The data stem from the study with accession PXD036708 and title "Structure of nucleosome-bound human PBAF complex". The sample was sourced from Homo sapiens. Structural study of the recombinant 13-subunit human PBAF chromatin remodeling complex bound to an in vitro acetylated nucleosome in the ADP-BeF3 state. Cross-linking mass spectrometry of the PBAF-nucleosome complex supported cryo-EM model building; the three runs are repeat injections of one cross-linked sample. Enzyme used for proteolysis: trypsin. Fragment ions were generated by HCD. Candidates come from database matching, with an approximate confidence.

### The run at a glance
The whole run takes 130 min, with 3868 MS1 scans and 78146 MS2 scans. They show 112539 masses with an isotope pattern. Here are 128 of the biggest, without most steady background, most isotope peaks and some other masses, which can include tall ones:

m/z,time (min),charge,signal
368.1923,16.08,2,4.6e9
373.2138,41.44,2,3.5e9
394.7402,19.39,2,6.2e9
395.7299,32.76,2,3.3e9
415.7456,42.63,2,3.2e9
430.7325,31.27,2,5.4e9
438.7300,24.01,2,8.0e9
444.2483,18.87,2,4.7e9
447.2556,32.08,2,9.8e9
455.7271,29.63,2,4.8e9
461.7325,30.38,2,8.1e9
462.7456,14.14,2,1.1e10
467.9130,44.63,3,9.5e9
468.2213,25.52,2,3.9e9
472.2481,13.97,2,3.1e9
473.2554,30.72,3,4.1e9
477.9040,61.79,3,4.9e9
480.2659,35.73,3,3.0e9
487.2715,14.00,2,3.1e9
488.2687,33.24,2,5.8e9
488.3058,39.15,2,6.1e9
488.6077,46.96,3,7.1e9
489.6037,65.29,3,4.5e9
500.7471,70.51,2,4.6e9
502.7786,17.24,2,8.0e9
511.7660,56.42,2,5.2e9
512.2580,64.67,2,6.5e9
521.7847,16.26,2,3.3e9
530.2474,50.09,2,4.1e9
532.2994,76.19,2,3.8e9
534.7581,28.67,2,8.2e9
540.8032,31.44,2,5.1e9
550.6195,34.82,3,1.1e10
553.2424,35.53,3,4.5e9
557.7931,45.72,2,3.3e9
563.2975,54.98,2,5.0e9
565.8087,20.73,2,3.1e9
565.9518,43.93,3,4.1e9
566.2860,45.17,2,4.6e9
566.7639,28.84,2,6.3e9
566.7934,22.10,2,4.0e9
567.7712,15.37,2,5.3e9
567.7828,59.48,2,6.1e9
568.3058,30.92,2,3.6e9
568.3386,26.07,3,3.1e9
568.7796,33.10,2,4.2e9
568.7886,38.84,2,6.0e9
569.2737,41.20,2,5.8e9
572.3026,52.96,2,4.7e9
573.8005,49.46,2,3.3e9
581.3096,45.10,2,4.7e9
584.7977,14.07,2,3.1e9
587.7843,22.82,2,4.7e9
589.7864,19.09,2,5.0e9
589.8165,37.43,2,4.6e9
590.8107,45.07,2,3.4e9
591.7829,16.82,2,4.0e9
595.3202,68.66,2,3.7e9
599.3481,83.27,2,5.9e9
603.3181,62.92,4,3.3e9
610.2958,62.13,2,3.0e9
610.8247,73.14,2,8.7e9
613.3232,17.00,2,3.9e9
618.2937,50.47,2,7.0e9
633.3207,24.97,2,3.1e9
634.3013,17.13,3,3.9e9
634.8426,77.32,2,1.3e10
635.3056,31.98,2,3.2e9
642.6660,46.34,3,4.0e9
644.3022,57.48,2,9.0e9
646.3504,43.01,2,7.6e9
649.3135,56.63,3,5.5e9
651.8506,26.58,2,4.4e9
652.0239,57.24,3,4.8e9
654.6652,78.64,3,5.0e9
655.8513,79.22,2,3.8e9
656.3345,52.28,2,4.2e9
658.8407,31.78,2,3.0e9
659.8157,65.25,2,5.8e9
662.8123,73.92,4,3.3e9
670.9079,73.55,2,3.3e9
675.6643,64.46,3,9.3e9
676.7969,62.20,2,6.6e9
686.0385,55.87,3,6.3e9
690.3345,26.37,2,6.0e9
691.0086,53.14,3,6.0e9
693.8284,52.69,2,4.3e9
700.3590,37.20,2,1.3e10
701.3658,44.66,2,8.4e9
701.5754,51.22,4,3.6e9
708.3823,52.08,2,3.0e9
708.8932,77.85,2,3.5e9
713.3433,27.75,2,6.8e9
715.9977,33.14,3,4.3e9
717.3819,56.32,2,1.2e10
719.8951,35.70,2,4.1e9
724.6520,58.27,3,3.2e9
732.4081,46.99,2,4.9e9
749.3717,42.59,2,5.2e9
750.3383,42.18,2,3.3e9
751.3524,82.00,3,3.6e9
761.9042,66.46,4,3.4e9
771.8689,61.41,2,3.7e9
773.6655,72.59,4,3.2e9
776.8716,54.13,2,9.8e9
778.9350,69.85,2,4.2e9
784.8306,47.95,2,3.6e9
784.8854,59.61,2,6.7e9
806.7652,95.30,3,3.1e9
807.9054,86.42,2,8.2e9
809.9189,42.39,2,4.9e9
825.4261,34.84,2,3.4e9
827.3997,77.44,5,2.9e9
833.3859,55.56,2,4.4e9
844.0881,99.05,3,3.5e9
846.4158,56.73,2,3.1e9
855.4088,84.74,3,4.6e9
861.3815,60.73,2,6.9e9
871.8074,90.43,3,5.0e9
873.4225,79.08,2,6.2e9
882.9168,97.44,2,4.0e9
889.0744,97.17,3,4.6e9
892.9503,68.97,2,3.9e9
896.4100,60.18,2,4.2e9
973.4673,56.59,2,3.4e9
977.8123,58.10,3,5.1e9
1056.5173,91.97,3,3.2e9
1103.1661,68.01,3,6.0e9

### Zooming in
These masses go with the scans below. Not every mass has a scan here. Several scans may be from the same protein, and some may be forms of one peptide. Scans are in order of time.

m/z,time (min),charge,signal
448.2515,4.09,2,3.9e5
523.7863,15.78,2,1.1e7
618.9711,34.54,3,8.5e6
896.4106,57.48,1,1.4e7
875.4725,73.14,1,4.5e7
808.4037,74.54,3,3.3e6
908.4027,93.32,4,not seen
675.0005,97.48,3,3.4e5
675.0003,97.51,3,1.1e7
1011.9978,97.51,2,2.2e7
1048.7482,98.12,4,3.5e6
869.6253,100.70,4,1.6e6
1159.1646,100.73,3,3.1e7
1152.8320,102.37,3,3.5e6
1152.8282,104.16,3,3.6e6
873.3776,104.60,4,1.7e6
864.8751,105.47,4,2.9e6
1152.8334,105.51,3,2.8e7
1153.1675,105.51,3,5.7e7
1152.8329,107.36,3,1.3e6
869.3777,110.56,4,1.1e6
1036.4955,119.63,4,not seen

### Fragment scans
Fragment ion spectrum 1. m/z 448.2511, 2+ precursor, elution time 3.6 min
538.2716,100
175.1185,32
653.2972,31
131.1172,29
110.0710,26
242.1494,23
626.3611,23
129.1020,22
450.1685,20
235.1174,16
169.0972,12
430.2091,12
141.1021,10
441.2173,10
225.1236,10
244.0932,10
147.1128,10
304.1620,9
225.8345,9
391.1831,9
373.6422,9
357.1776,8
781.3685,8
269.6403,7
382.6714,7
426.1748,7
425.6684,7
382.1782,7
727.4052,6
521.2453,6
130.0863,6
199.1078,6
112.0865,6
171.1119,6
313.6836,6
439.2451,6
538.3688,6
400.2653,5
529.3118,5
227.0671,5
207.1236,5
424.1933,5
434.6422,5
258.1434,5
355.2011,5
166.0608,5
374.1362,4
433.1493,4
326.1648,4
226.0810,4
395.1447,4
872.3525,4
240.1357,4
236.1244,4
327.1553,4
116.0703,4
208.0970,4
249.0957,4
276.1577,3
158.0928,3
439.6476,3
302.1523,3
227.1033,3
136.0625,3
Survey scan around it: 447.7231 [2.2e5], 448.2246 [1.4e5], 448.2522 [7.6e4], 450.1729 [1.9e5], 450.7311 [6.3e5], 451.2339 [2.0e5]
Fragment matches: 175.12 (y1), 242.15 (a3), 626.36 (y5), 169.10 (b2), 141.10 (a2), 727.41 (y6), 112.09 (Imm-R-17), 313.68 (y5^2), 439.25 (precursor-18^2), 400.27 (y3), 529.31 (y4), 355.20 (y6-18^2), 158.09 (y1-17)
Interpretation: APTPEKPR (0.98)
Source protein: SWI/SNF complex subunit SMARCC2 (SMARCC2, Q8TAQ2)

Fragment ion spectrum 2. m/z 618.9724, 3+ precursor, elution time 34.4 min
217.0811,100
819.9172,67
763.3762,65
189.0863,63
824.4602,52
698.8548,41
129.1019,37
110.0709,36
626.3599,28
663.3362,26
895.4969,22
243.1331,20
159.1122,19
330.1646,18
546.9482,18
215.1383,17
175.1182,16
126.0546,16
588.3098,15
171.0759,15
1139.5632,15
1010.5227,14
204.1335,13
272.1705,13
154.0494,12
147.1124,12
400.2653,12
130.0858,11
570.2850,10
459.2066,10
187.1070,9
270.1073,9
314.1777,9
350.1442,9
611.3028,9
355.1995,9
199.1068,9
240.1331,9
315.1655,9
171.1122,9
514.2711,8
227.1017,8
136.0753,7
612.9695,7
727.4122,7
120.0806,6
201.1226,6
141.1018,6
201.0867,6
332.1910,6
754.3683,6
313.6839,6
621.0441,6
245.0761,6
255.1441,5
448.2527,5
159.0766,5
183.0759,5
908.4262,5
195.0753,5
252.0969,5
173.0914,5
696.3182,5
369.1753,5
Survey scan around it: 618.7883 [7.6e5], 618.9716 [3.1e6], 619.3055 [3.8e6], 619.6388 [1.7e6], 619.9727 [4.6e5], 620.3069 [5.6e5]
Relative to scan 1, the neutral mass is about 959.41 Da heavier. Shared peaks include that scan's y1, y3, y5, y5^2 and y6.
Fragment matches: 217.08 (b2), 819.92 (y15^2), 763.38 (y14^2), 189.09 (a2), 824.46 (y7), 698.85 (y13^2), 626.36 (y5), 663.34 (y12^2), 895.50 (y8), 243.13 (internal-EI), 159.11 (internal-SV-28), 330.16 (b3), 546.95 (y15^3), 215.14 (internal-EI-28), 175.12 (y1), 1139.56 (y10), 1010.52 (y9), 272.17 (y2), 400.27 (y3), 570.29 (y10^2), 459.21 (b4), 187.11 (internal-SV), 611.30 (y11-17^2), 355.20 (y6-18^2), 199.11 (internal-PT), 171.11 (internal-PT-28), 227.10 (internal-PE), 612.97 (precursor-18^3), 727.41 (y6), 201.09 (internal-EA), 754.37 (y14-18^2), 313.68 (y5^2), 245.08 (internal-ED), 255.14 (y2-17), 448.25 (y8^2), 159.08 (internal-AS), 183.08 (internal-EA-18), 173.09 (internal-EA-28)
Interpretation: SEIEASVEDAPTPEKPR (0.99)
Source protein: SWI/SNF complex subunit SMARCC2 (SMARCC2, Q8TAQ2)

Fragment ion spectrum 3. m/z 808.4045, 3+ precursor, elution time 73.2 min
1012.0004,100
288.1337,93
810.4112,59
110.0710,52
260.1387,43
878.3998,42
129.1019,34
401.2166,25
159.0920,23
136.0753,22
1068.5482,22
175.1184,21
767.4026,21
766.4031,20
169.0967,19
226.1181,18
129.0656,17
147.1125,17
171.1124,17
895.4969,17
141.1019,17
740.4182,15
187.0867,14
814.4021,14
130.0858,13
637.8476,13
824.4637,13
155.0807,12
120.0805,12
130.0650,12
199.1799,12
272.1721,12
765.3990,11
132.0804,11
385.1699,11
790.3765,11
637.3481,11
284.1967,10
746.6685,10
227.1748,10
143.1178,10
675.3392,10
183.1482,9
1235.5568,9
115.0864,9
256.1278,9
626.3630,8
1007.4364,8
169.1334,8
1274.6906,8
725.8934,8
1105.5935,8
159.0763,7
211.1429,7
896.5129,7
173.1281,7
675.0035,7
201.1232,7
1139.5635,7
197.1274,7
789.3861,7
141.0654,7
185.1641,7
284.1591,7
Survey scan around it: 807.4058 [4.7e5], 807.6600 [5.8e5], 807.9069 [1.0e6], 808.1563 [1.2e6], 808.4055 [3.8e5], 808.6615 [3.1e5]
Compared with scan 2, the neutral mass is about 568.30 Da heavier. The peaks in common include that scan's y1, y2, y5, y7, y8 and y10.
Fragment matches: 1012.00 (y19^2), 288.13 (b2), 260.14 (a2), 401.22 (b3), 159.09 (Imm-W), 1068.55 (y20^2), 175.12 (y1), 895.50 (y8), 824.46 (y7), 272.17 (y2), 385.17 (internal-PASE), 675.34 (y19^3 isotope), 256.13 (internal-PAS), 626.36 (y5), 675.00 (y19^3), 1139.56 (y10)
Interpretation: TWIPASEIEASVEDAPTPEKPR (0.90)
Source protein: SWI/SNF complex subunit SMARCC2 (SMARCC2, Q8TAQ2)

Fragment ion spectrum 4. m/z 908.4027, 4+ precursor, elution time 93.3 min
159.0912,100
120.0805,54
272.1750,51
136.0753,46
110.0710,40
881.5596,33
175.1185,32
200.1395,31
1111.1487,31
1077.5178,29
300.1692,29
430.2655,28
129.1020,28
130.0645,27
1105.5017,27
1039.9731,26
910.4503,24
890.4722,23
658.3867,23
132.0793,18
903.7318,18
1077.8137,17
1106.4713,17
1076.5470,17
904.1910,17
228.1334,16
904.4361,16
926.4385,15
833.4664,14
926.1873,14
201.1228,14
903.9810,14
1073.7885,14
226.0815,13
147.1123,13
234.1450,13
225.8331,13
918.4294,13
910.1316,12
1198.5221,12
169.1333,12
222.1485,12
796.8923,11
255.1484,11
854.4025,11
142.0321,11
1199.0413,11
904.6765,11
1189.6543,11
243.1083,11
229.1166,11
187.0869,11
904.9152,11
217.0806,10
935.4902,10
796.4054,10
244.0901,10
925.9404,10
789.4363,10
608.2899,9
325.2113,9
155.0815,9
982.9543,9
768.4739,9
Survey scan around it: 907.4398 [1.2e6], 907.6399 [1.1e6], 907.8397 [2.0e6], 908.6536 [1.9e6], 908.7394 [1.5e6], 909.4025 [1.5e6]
Fragment matches: 159.09 (Imm-W), 120.08 (Imm-F), 272.18 (a2), 136.08 (Imm-Y), 175.12 (y1), 1111.15 (y27^3), 300.17 (b2), 1105.50 (y18^2), 1039.97 (y17^2), 918.43 (y15^2), 1198.52 (y19^2), 796.41 (y13^2), 982.95 (y16^2)
Interpretation: WILDTDTFNEWMNEEDYEVNDDKNPVSRR (0.90)
Source protein: SWI/SNF complex subunit SMARCC2 (SMARCC2, Q8TAQ2)

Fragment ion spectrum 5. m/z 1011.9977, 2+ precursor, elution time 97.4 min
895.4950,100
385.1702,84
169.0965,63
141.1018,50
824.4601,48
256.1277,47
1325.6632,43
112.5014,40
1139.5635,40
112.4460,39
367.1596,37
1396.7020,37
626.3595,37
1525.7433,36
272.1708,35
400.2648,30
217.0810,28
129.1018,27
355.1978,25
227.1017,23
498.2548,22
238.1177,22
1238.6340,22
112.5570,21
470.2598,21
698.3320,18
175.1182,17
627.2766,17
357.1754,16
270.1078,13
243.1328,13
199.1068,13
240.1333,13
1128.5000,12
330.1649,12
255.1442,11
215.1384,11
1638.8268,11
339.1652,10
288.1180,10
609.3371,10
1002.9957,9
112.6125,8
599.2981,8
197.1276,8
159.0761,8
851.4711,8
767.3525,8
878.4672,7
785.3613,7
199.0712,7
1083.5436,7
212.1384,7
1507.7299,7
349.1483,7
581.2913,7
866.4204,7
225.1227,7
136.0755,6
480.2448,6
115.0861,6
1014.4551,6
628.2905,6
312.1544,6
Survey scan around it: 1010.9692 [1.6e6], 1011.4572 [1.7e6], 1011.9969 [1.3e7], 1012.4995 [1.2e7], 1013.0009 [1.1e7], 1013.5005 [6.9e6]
Relative to scan 2, this peptide measures about 168.09 Da heavier. Shared peaks include that scan's y1, y2, y3, y5, y7, y8 and y10. Shifted by that mass: that scan's b2 to 385.17 (b4 here), b3 to 498.25 (b5 here).
Fragment matches: 895.50 (y8), 385.17 (b4), 169.10 (b2), 141.10 (a2), 824.46 (y7), 256.13 (b3), 1325.66 (y12), 1139.56 (y10), 367.16 (b4-18), 1396.70 (y13), 626.36 (y5), 1525.74 (y14), 272.17 (y2), 400.26 (y3), 217.08 (internal-SE), 355.20 (internal-PEK), 227.10 (internal-PE), 498.25 (b5), 238.12 (b3-18), 1238.63 (y11), 470.26 (a5), 698.33 (b7), 175.12 (y1), 357.18 (a4), 270.11 (internal-ASE-18), 243.13 (internal-EI), 199.11 (internal-PT), 1128.50 (b11), 330.16 (internal-SEI), 255.14 (y2-17), 215.14 (internal-EI-28), 1638.83 (y15), 288.12 (internal-ASE), 609.34 (y5-17), 1003.00 (precursor-18^2), 159.08 (internal-AS), 767.35 (b8-18), 878.47 (y8-17), 785.36 (b8), 199.07 (internal-SE-18), 1507.73 (y14-18), 866.42 (b9-18), 225.12 (internal-EI-18), 480.24 (b5-18), 312.15 (internal-SEI-18)
Interpretation: PASEIEASVEDAPTPEKPR (0.99)
Source protein: SWI/SNF complex subunit SMARCC2 (SMARCC2, Q8TAQ2)

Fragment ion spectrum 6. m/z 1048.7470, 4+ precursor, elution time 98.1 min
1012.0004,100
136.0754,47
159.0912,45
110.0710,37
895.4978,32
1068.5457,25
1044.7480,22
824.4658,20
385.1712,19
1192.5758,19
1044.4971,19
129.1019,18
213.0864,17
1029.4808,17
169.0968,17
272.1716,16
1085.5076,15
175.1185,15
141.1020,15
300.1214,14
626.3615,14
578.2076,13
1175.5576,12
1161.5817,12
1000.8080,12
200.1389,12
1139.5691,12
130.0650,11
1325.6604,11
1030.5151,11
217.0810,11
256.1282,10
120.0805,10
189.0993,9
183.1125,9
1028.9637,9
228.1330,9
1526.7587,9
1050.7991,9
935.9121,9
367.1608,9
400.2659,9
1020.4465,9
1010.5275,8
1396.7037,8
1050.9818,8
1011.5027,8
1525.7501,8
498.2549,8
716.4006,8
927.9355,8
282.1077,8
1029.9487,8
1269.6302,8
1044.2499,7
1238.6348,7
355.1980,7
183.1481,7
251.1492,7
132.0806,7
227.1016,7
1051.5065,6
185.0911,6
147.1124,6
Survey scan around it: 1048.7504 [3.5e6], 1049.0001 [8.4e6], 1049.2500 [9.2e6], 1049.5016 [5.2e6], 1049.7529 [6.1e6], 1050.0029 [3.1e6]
Relative to scan 3, this peptide measures about 1768.77 Da heavier. Shared peaks include scan 3's y1, y2, y5, y7, y8, y10, y19^2 and y20^2.
Fragment matches: 1012.00 (y19^2), 136.08 (Imm-Y), 159.09 (Imm-W), 110.07 (Imm-H), 895.50 (y8), 1068.55 (y20^2), 1044.75 (precursor-17^4 isotope), 824.47 (y7), 385.17 (internal-PASE), 1192.58 (b9), 1044.50 (precursor-17^4), 213.09 (internal-PD), 169.10 (internal-PA), 272.17 (y2), 1085.51 (b17^2), 175.12 (y1), 141.10 (internal-PA-28), 300.12 (internal-PDS), 626.36 (y5), 578.21 (internal-PDSYD), 1175.56 (b9-17), 1161.58 (y21^2), 1000.81 (y27^3), 200.14 (a2), 1139.57 (y10), 1325.66 (y12), 217.08 (internal-DT), 256.13 (internal-PAS), 1028.96 (b16^2), 228.13 (b2), 1526.76 (y14 isotope), 935.91 (b15^2), 400.27 (y3), 1020.45 (b16-17^2), 1010.53 (y9), 1396.70 (y13), 1011.50 (b8-18), 1525.75 (y14), 498.25 (internal-PASEI), 282.11 (internal-PDS-18), 1269.63 (y23^2), 1044.25 (precursor-18^4), 1238.63 (y11), 355.20 (internal-PEK), 251.15 (internal-LH), 227.10 (internal-PE), 185.09 (internal-PD-28)
Interpretation: QVLLHW[Dioxidation]GYYPDSYDTWIPASEIEASVEDAPTPEKPR (0.75)
Source protein: SWI/SNF complex subunit SMARCC2 (SMARCC2, Q8TAQ2), if the peptide is right

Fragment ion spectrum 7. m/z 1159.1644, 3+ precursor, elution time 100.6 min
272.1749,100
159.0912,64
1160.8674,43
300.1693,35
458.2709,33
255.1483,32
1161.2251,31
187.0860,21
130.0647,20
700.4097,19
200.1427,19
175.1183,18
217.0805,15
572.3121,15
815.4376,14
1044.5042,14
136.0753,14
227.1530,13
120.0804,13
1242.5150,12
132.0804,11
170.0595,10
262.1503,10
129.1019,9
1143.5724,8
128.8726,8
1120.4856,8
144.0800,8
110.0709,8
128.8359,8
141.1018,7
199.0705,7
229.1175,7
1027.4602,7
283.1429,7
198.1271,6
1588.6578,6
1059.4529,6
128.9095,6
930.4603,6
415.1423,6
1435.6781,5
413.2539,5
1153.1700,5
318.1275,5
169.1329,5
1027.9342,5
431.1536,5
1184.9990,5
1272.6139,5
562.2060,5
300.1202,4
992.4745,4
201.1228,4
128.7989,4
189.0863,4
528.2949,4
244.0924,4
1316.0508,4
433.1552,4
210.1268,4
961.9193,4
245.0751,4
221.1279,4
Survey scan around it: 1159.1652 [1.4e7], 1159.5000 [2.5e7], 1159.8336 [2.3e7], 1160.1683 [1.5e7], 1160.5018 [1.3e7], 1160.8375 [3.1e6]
Fragment matches: 272.17 (a2), 159.09 (Imm-W), 300.17 (b2), 458.27 (y4), 700.41 (y6), 175.12 (y1), 217.08 (internal-DT), 572.31 (y5), 815.44 (y7), 1044.50 (y9), 136.08 (Imm-Y), 120.08 (Imm-F), 1242.52 (y20^2), 262.15 (y2), 1143.57 (y10), 1120.49 (y18^2), 199.07 (internal-DT-18), 229.12 (internal-LD), 1588.66 (y26^2), 930.46 (y8), 1435.68 (y12), 413.25 (b3), 1153.17 (precursor-18^3), 318.13 (internal-WM), 431.15 (internal-N[Deamidated]EW), 1185.00 (y19^2), 1272.61 (y11), 992.47 (b8), 201.12 (internal-LD-28), 189.09 (internal-DT-28), 244.09 (internal-NE), 1316.05 (y21^2), 433.16 (internal-DTDT), 961.92 (y16^2), 245.08 (internal-N[Deamidated]E), 221.13 (y4-17^2)
Interpretation: WILDTDTFN[Deamidated]EWMNEEDYEVNDDKNPVSR (0.95)
Source protein: SWI/SNF complex subunit SMARCC2 (SMARCC2, Q8TAQ2)

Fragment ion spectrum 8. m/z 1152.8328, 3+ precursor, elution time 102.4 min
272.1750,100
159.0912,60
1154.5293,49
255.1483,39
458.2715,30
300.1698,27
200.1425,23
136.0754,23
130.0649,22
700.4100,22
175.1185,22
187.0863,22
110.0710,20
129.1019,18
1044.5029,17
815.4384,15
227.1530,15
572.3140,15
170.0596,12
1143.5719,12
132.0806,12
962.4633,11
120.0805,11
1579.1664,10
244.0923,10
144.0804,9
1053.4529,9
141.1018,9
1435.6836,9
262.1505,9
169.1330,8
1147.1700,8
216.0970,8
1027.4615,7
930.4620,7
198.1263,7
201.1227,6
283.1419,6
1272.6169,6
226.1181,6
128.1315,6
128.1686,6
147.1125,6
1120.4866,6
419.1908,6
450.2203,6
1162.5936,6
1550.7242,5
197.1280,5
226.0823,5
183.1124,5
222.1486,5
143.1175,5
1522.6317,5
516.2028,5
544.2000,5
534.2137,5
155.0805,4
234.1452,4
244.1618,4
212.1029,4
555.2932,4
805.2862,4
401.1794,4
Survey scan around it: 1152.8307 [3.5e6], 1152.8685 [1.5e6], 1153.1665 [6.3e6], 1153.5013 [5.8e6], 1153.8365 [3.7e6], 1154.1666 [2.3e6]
Fragment matches: 272.18 (a2), 159.09 (Imm-W), 458.27 (y4), 300.17 (b2), 136.08 (Imm-Y), 700.41 (y6), 175.12 (y1), 1044.50 (y9), 815.44 (y7), 572.31 (y5), 1143.57 (y10), 120.08 (Imm-F), 1579.17 (y26^2), 244.09 (internal-NE), 1435.68 (y12), 262.15 (y2), 169.13 (internal-PV-28), 1147.17 (precursor-17^3), 216.10 (internal-NE-28), 930.46 (y8), 1272.62 (y11), 1120.49 (y18^2), 197.13 (internal-PV), 226.08 (internal-NE-18), 1522.63 (y25^2), 212.10 (internal-NP), 555.29 (y5-17)
Interpretation: WILDTD[Dehydrated]TFNEWMNEEDYEVNDDKNPVSR (0.20); WILD[Dehydrated]TDTFNEWMNEEDYEVNDDKNPVSR (0.20); WILDTDT[Dehydrated]FNEWMNEEDYEVNDDKNPVSR (0.15); WILDT[Dehydrated]DTFNEWMNEEDYEVNDDKNPVSR (0.15)
Source protein: SWI/SNF complex subunit SMARCC2 (SMARCC2, Q8TAQ2), if the peptide is right

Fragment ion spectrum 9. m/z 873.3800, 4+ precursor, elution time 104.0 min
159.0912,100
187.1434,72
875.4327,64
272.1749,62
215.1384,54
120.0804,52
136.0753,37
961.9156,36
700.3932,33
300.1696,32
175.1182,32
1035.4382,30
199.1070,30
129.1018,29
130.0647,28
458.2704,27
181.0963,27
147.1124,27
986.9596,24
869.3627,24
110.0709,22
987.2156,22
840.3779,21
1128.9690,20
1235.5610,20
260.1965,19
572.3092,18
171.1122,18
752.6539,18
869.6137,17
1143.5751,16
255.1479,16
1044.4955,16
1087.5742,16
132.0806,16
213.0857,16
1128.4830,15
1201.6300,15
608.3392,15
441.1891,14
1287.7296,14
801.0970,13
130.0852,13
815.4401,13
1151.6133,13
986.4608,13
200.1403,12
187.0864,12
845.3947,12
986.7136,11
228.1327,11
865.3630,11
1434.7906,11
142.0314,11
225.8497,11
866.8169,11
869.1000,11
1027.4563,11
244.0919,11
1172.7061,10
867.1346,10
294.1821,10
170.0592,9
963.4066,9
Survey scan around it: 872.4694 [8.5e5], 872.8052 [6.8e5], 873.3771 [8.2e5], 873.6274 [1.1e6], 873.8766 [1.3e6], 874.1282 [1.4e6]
Compared with scan 7, this peptide measures about 15.02 Da heavier. The peaks in common include that scan's b2, y1, y4, y5, y7, y9, y10 and y16^2.
Fragment matches: 159.09 (Imm-W), 272.17 (a2), 120.08 (Imm-F), 136.08 (Imm-Y), 961.92 (y16^2), 300.17 (b2), 175.12 (y1), 1035.44 (y17^2), 458.27 (y4), 840.38 (y14^2), 1235.56 (b10), 572.31 (y5), 752.65 (y18^3), 1143.58 (y10), 1044.50 (y9), 1128.48 (y18^2), 815.44 (y7), 845.39 (b7)
Interpretation: WILDTDTFNEWM[Oxidation]NEEDYEVNDDKNPVSR (0.90)
Source protein: SWI/SNF complex subunit SMARCC2 (SMARCC2, Q8TAQ2)

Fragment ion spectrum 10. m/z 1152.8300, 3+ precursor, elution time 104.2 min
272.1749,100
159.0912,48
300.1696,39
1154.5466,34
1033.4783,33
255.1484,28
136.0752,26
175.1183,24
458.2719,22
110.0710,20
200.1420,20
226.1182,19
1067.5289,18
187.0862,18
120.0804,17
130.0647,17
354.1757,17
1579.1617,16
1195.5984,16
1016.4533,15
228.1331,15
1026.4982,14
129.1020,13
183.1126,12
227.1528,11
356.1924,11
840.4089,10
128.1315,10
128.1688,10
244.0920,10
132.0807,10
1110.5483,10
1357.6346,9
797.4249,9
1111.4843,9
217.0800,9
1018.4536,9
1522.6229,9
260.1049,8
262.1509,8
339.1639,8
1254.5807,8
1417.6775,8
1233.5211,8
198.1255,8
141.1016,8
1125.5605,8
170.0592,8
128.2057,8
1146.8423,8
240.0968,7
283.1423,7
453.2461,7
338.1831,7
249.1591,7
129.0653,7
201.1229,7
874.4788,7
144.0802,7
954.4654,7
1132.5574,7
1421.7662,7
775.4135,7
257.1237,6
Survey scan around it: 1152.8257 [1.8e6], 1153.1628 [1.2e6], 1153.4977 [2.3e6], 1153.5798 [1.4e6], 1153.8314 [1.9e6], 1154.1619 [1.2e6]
Fragment matches: 272.17 (a2), 159.09 (Imm-W), 300.17 (b2), 136.08 (Imm-Y), 175.12 (y1), 458.27 (y4), 226.12 (internal-D[Dehydrated]K), 120.08 (Imm-F), 1579.16 (y26^2), 1026.50 (y9), 244.09 (internal-NE), 797.42 (y7), 1111.48 (y18^2), 217.08 (internal-DT), 1522.62 (y25^2), 262.15 (y2), 1417.68 (y12), 198.13 (internal-D[Dehydrated]K-28), 1125.56 (y10), 1146.84 (precursor-18^3)
Interpretation: WILDTDTFNEWMNEEDYEVNDD[Dehydrated]KNPVSR (0.35)
Source protein: SWI/SNF complex subunit SMARCC2 (SMARCC2, Q8TAQ2), if the peptide is right

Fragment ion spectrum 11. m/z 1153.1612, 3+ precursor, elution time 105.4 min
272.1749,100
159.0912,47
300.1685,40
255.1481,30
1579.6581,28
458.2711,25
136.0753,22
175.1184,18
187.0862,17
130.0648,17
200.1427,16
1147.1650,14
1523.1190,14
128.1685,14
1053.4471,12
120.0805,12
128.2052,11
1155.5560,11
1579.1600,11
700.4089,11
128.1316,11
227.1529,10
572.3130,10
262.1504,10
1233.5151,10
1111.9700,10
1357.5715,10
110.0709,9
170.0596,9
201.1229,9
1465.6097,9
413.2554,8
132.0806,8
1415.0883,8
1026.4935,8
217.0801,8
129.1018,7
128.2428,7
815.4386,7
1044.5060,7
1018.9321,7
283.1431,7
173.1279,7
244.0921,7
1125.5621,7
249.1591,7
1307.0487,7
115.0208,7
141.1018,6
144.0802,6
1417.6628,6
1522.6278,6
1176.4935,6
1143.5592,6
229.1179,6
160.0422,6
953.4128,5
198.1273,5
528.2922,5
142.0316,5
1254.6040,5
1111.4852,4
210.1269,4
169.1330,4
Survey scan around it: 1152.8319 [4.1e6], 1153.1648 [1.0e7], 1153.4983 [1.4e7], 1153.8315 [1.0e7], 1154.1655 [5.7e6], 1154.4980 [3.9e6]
Relative to scan 7, the neutral mass is about 18.01 Da lighter. Shared peaks include that scan's y1, y2, y4, y5, y6, y7, y9 and y10. Shifted by that mass, divided by the ion's charge: scan 7's y20^2 to 1233.52, y21^2 to 1307.05, y26^2 to 1579.66.
Fragment matches: 272.17 (a2), 159.09 (Imm-W), 300.17 (b2), 1579.66 (y26^2), 458.27 (y4), 136.08 (Imm-Y), 175.12 (y1), 1147.17 (precursor-18^3), 1523.12 (y25^2), 1053.45 (y26^3), 120.08 (Imm-F), 700.41 (y6), 572.31 (y5), 262.15 (y2), 1233.52 (y20^2), 1111.97 (y18^2), 1357.57 (y22^2), 201.12 (internal-LD-28), 1465.61 (y24^2), 413.26 (b3), 1415.09 (y23^2), 1026.49 (y9-18), 217.08 (internal-DT), 815.44 (y7), 1044.51 (y9), 1018.93 (y17^2), 244.09 (internal-NE), 1125.56 (y10-18), 1307.05 (y21^2), 1417.66 (y12-18), 1176.49 (y19^2), 1143.56 (y10), 229.12 (internal-LD), 953.41 (y16^2), 1254.60 (y11-18)
Interpretation: WILDTDTFNEWMN[Ammonia-loss]EEDYEVNDDKNPVSR (0.70)
Source protein: SWI/SNF complex subunit SMARCC2 (SMARCC2, Q8TAQ2), if the peptide is right

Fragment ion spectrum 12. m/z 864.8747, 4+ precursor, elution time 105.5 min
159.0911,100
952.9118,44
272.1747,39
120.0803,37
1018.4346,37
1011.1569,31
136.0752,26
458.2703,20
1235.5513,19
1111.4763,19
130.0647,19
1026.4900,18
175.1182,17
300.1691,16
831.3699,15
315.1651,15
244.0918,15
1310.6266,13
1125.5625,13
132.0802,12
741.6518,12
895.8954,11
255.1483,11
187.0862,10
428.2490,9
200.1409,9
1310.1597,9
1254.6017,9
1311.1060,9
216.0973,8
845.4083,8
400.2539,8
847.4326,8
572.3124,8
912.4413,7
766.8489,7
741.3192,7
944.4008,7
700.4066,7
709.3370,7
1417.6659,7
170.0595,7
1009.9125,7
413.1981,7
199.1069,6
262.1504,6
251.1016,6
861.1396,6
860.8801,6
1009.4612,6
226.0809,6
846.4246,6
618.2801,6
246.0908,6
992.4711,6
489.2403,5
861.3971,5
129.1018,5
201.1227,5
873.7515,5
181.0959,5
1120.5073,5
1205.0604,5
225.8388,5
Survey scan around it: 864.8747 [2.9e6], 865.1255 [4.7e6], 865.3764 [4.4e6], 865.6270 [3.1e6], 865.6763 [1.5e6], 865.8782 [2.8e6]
Fragment matches: 159.09 (Imm-W), 952.91 (y16^2), 272.17 (a2), 120.08 (Imm-F), 1018.43 (y17^2), 136.08 (Imm-Y), 458.27 (y4), 1235.55 (b10), 1111.48 (y18^2), 1026.49 (y9), 175.12 (y1), 300.17 (b2), 831.37 (y14^2), 244.09 (internal-NE), 1125.56 (y10), 741.65 (y18^3 isotope), 895.90 (y15^2), 1254.60 (y11), 216.10 (internal-NE-28), 845.41 (b7), 572.31 (y5), 912.44 (y8), 766.85 (y13^2), 741.32 (y18^3), 944.40 (y16-17^2), 700.41 (y6), 709.34 (y12^2), 1417.67 (y12), 1009.91 (y17-17^2), 262.15 (y2), 1009.46 (y9-17), 226.08 (internal-NE-18), 246.09 (internal-MN), 992.47 (b8)
Interpretation: WILDTDTFNEWMNEEDYEVND[Dehydrated]DKNPVSR (0.45); WILDTDTFNEWMNEEDYEVNDD[Dehydrated]KNPVSR (0.45)
Source protein: SWI/SNF complex subunit SMARCC2 (SMARCC2, Q8TAQ2)

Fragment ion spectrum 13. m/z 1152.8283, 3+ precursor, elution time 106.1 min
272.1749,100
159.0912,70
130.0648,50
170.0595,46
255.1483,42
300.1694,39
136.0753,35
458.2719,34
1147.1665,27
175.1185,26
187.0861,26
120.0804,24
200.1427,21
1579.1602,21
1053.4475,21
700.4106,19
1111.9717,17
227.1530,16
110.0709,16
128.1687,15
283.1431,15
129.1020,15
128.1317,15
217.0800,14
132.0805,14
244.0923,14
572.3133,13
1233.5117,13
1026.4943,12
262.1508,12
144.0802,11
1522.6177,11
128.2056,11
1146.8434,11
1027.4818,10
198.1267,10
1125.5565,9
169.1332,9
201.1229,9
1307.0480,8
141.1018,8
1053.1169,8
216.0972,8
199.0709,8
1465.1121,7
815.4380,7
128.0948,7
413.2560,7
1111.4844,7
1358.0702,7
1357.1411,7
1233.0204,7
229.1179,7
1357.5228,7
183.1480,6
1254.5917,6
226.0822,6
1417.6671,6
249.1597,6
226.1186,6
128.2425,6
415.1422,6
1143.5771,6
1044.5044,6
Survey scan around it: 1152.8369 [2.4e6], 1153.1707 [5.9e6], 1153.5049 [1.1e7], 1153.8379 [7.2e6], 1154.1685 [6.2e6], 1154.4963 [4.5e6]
Fragment matches: nothing assigned
Interpretation: no confident match

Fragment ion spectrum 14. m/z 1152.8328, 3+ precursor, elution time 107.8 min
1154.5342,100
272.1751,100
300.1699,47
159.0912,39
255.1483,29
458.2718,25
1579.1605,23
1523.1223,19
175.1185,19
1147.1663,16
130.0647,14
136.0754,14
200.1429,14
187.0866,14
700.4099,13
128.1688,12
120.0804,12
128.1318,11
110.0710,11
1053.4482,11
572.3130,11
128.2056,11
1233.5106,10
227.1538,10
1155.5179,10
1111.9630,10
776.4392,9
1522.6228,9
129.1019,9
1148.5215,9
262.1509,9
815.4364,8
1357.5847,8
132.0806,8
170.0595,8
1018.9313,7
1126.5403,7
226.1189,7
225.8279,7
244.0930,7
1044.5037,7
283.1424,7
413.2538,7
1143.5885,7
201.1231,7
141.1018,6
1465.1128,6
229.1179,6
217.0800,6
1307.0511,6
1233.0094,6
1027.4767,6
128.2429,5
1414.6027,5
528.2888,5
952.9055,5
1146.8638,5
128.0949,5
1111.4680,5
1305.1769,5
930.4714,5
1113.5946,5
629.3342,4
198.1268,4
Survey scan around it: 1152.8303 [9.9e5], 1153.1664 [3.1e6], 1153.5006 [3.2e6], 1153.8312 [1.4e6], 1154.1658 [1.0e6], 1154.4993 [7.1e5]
Fragment matches: 272.18 (a2), 300.17 (b2), 159.09 (Imm-W), 458.27 (y4), 1579.16 (y26^2), 1523.12 (y25^2 isotope), 175.12 (y1), 1147.17 (precursor-17^3), 136.08 (Imm-Y), 700.41 (y6), 120.08 (Imm-F), 572.31 (y5), 1233.51 (y20^2 isotope), 1111.96 (y18^2 isotope), 1522.62 (y25^2), 262.15 (y2), 815.44 (y7), 1126.54 (y10-17), 244.09 (internal-NE), 1044.50 (y9), 413.25 (b3), 201.12 (internal-LD-28), 1465.11 (y24^2), 229.12 (internal-LD), 217.08 (internal-DT), 1233.01 (y20^2), 1027.48 (y9-17), 1414.60 (y23^2), 952.91 (y16^2), 1111.47 (y18^2), 930.47 (y8), 629.33 (b5)
Interpretation: WILDTDTFNEWMNEED[Dehydrated]YEVNDDKNPVSR (0.40); WILDTDTFNEWMNE[Dehydrated]EDYEVNDDKNPVSR (0.15); WILDTDTFNEWMNEE[Dehydrated]DYEVNDDKNPVSR (0.15); WILDTDTFNEWMNEEDYE[Dehydrated]VNDDKNPVSR (0.15)
Source protein: SWI/SNF complex subunit SMARCC2 (SMARCC2, Q8TAQ2)

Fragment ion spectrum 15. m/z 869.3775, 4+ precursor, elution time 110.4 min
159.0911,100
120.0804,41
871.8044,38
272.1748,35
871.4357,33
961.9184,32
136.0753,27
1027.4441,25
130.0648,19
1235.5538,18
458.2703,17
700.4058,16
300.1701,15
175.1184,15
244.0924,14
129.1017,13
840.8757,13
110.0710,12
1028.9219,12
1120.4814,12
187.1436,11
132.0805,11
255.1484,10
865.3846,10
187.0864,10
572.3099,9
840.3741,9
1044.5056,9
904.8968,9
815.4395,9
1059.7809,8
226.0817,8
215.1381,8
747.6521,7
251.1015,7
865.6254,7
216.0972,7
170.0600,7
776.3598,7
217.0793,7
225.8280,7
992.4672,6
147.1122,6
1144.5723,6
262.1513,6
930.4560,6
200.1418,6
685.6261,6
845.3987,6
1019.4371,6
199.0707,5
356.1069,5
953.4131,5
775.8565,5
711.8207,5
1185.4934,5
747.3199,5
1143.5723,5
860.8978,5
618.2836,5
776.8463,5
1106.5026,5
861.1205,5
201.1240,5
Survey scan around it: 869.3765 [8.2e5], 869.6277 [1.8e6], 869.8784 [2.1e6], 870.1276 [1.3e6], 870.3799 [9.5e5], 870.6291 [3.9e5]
Against scan 7, the neutral mass is about 0.99 Da lighter. Recurring here: that scan's y5, y6, y7, y8, y9, y10, y16^2 and y18^2.
Fragment matches: 159.09 (Imm-W), 120.08 (Imm-F), 272.17 (a2), 961.92 (y16^2), 136.08 (Imm-Y), 1027.44 (y17^2), 1235.55 (b10), 458.27 (y4), 700.41 (y6), 300.17 (b2), 175.12 (y1), 244.09 (internal-NE), 840.88 (y14^2 isotope), 1120.48 (y18^2), 572.31 (y5), 840.37 (y14^2), 1044.51 (y9), 904.90 (y15^2), 815.44 (y7), 226.08 (internal-NE-18), 747.65 (y18^3 isotope), 216.10 (internal-NE-28), 776.36 (y13^2 isotope), 217.08 (internal-DT), 992.47 (b8), 1144.57 (y10 isotope), 262.15 (y2), 930.46 (y8), 845.40 (b7), 199.07 (internal-DT-18), 953.41 (y16-17^2), 775.86 (y13^2), 747.32 (y18^3), 1143.57 (y10), 1106.50 (b9)
Interpretation: WILDTDTFNEWMNEEDYEVNDDKNPVSR (0.99)
Source protein: SWI/SNF complex subunit SMARCC2 (SMARCC2, Q8TAQ2)

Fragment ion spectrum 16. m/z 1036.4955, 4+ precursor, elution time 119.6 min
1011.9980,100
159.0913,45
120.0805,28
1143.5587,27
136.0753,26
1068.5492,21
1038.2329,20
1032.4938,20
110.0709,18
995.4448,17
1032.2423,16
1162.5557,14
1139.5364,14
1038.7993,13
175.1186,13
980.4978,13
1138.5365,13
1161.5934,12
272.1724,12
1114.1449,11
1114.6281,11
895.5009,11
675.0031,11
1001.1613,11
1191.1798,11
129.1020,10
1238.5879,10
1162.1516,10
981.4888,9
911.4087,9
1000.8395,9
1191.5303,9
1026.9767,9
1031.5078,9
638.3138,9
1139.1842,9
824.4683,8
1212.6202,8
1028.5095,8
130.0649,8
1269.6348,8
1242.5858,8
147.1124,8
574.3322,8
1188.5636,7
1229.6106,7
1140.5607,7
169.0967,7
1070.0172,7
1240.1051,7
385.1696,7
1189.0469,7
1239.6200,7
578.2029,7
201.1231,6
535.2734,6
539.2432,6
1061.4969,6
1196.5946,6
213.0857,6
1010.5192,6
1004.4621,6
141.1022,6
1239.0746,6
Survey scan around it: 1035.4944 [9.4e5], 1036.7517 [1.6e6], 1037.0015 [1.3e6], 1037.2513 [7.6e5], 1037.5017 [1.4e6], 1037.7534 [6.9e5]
Compared with scan 3, the neutral mass is about 1719.76 Da heavier. The peaks in common include that scan's y1, y2, y7, y8, y19^2, y19^3 and y20^2.
Fragment matches: 1012.00 (y19^2), 159.09 (Imm-W), 1143.56 (b9), 136.08 (Imm-Y), 1068.55 (y20^2), 1032.49 (precursor-17^4 isotope), 110.07 (Imm-H), 995.44 (b16-18^2), 1032.24 (precursor-17^4), 175.12 (y1), 980.50 (b8), 1161.59 (y21^2), 272.17 (y2), 895.50 (y8), 675.00 (y19^3), 911.41 (b15^2), 824.47 (y7), 1269.63 (y23^2), 574.33 (b5), 1188.56 (b20^2), 169.10 (internal-PA), 385.17 (internal-PASE), 213.09 (internal-PD), 1010.52 (y9), 1004.46 (b16^2), 141.10 (internal-PA-28)
Interpretation: [Gln->pyro-Glu]-QVLLHWGYYPDSYDTWIPASEIEASVEDAPTPEKPR (0.90)
Source protein: SWI/SNF complex subunit SMARCC2 (SMARCC2, Q8TAQ2)

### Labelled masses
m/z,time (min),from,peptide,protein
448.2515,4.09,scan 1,APTPEKPR,SMARCC2
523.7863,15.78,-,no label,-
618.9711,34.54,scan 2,SEIEASVEDAPTPEKPR,SMARCC2
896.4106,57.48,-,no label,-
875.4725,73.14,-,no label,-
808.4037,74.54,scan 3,TWIPASEIEASVEDAPTPEKPR,SMARCC2
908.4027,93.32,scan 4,WILDTDTFNEWMNEEDYEVNDDKNPVSRR,SMARCC2
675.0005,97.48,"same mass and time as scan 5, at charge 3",PASEIEASVEDAPTPEKPR,SMARCC2
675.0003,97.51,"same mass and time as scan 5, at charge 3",PASEIEASVEDAPTPEKPR,SMARCC2
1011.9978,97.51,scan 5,PASEIEASVEDAPTPEKPR,SMARCC2
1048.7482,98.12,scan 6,QVLLHW[Dioxidation]GYYPDSYDTWIPASEIEASVEDAPTPEKPR (uncertain),"SMARCC2, if the peptide is right"
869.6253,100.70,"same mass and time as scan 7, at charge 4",WILDTDTFN[Deamidated]EWMNEEDYEVNDDKNPVSR,SMARCC2
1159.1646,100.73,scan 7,WILDTDTFN[Deamidated]EWMNEEDYEVNDDKNPVSR,SMARCC2
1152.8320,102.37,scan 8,WILDTD[Dehydrated]TFNEWMNEEDYEVNDDKNPVSR (only a guess),"SMARCC2, if the peptide is right"
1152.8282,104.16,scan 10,WILDTDTFNEWMNEEDYEVNDD[Dehydrated]KNPVSR (only a guess),"SMARCC2, if the peptide is right"
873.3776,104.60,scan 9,WILDTDTFNEWM[Oxidation]NEEDYEVNDDKNPVSR,SMARCC2
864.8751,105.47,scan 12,WILDTDTFNEWMNEEDYEVND[Dehydrated]DKNPVSR (site uncertain),SMARCC2
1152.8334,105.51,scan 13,no label,-
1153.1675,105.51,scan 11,WILDTDTFNEWMN[Ammonia-loss]EEDYEVNDDKNPVSR (uncertain),"SMARCC2, if the peptide is right"
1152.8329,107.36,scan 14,WILDTDTFNEWMNEED[Dehydrated]YEVNDDKNPVSR (site uncertain),SMARCC2
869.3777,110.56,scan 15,WILDTDTFNEWMNEEDYEVNDDKNPVSR,SMARCC2
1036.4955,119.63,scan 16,[Gln->pyro-Glu]-QVLLHWGYYPDSYDTWIPASEIEASVEDAPTPEKPR,SMARCC2

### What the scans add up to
- Scans 1, 2, 3, 4, 5, 7, 9, 12, 14, 15 and 16: 7 peptides of SWI/SNF complex subunit SMARCC2 (SMARCC2, Q8TAQ2). These scans cover residues 200-235 and 241-269 of its 1214 residues. Scans 6, 8, 10 and 11 may belong here too.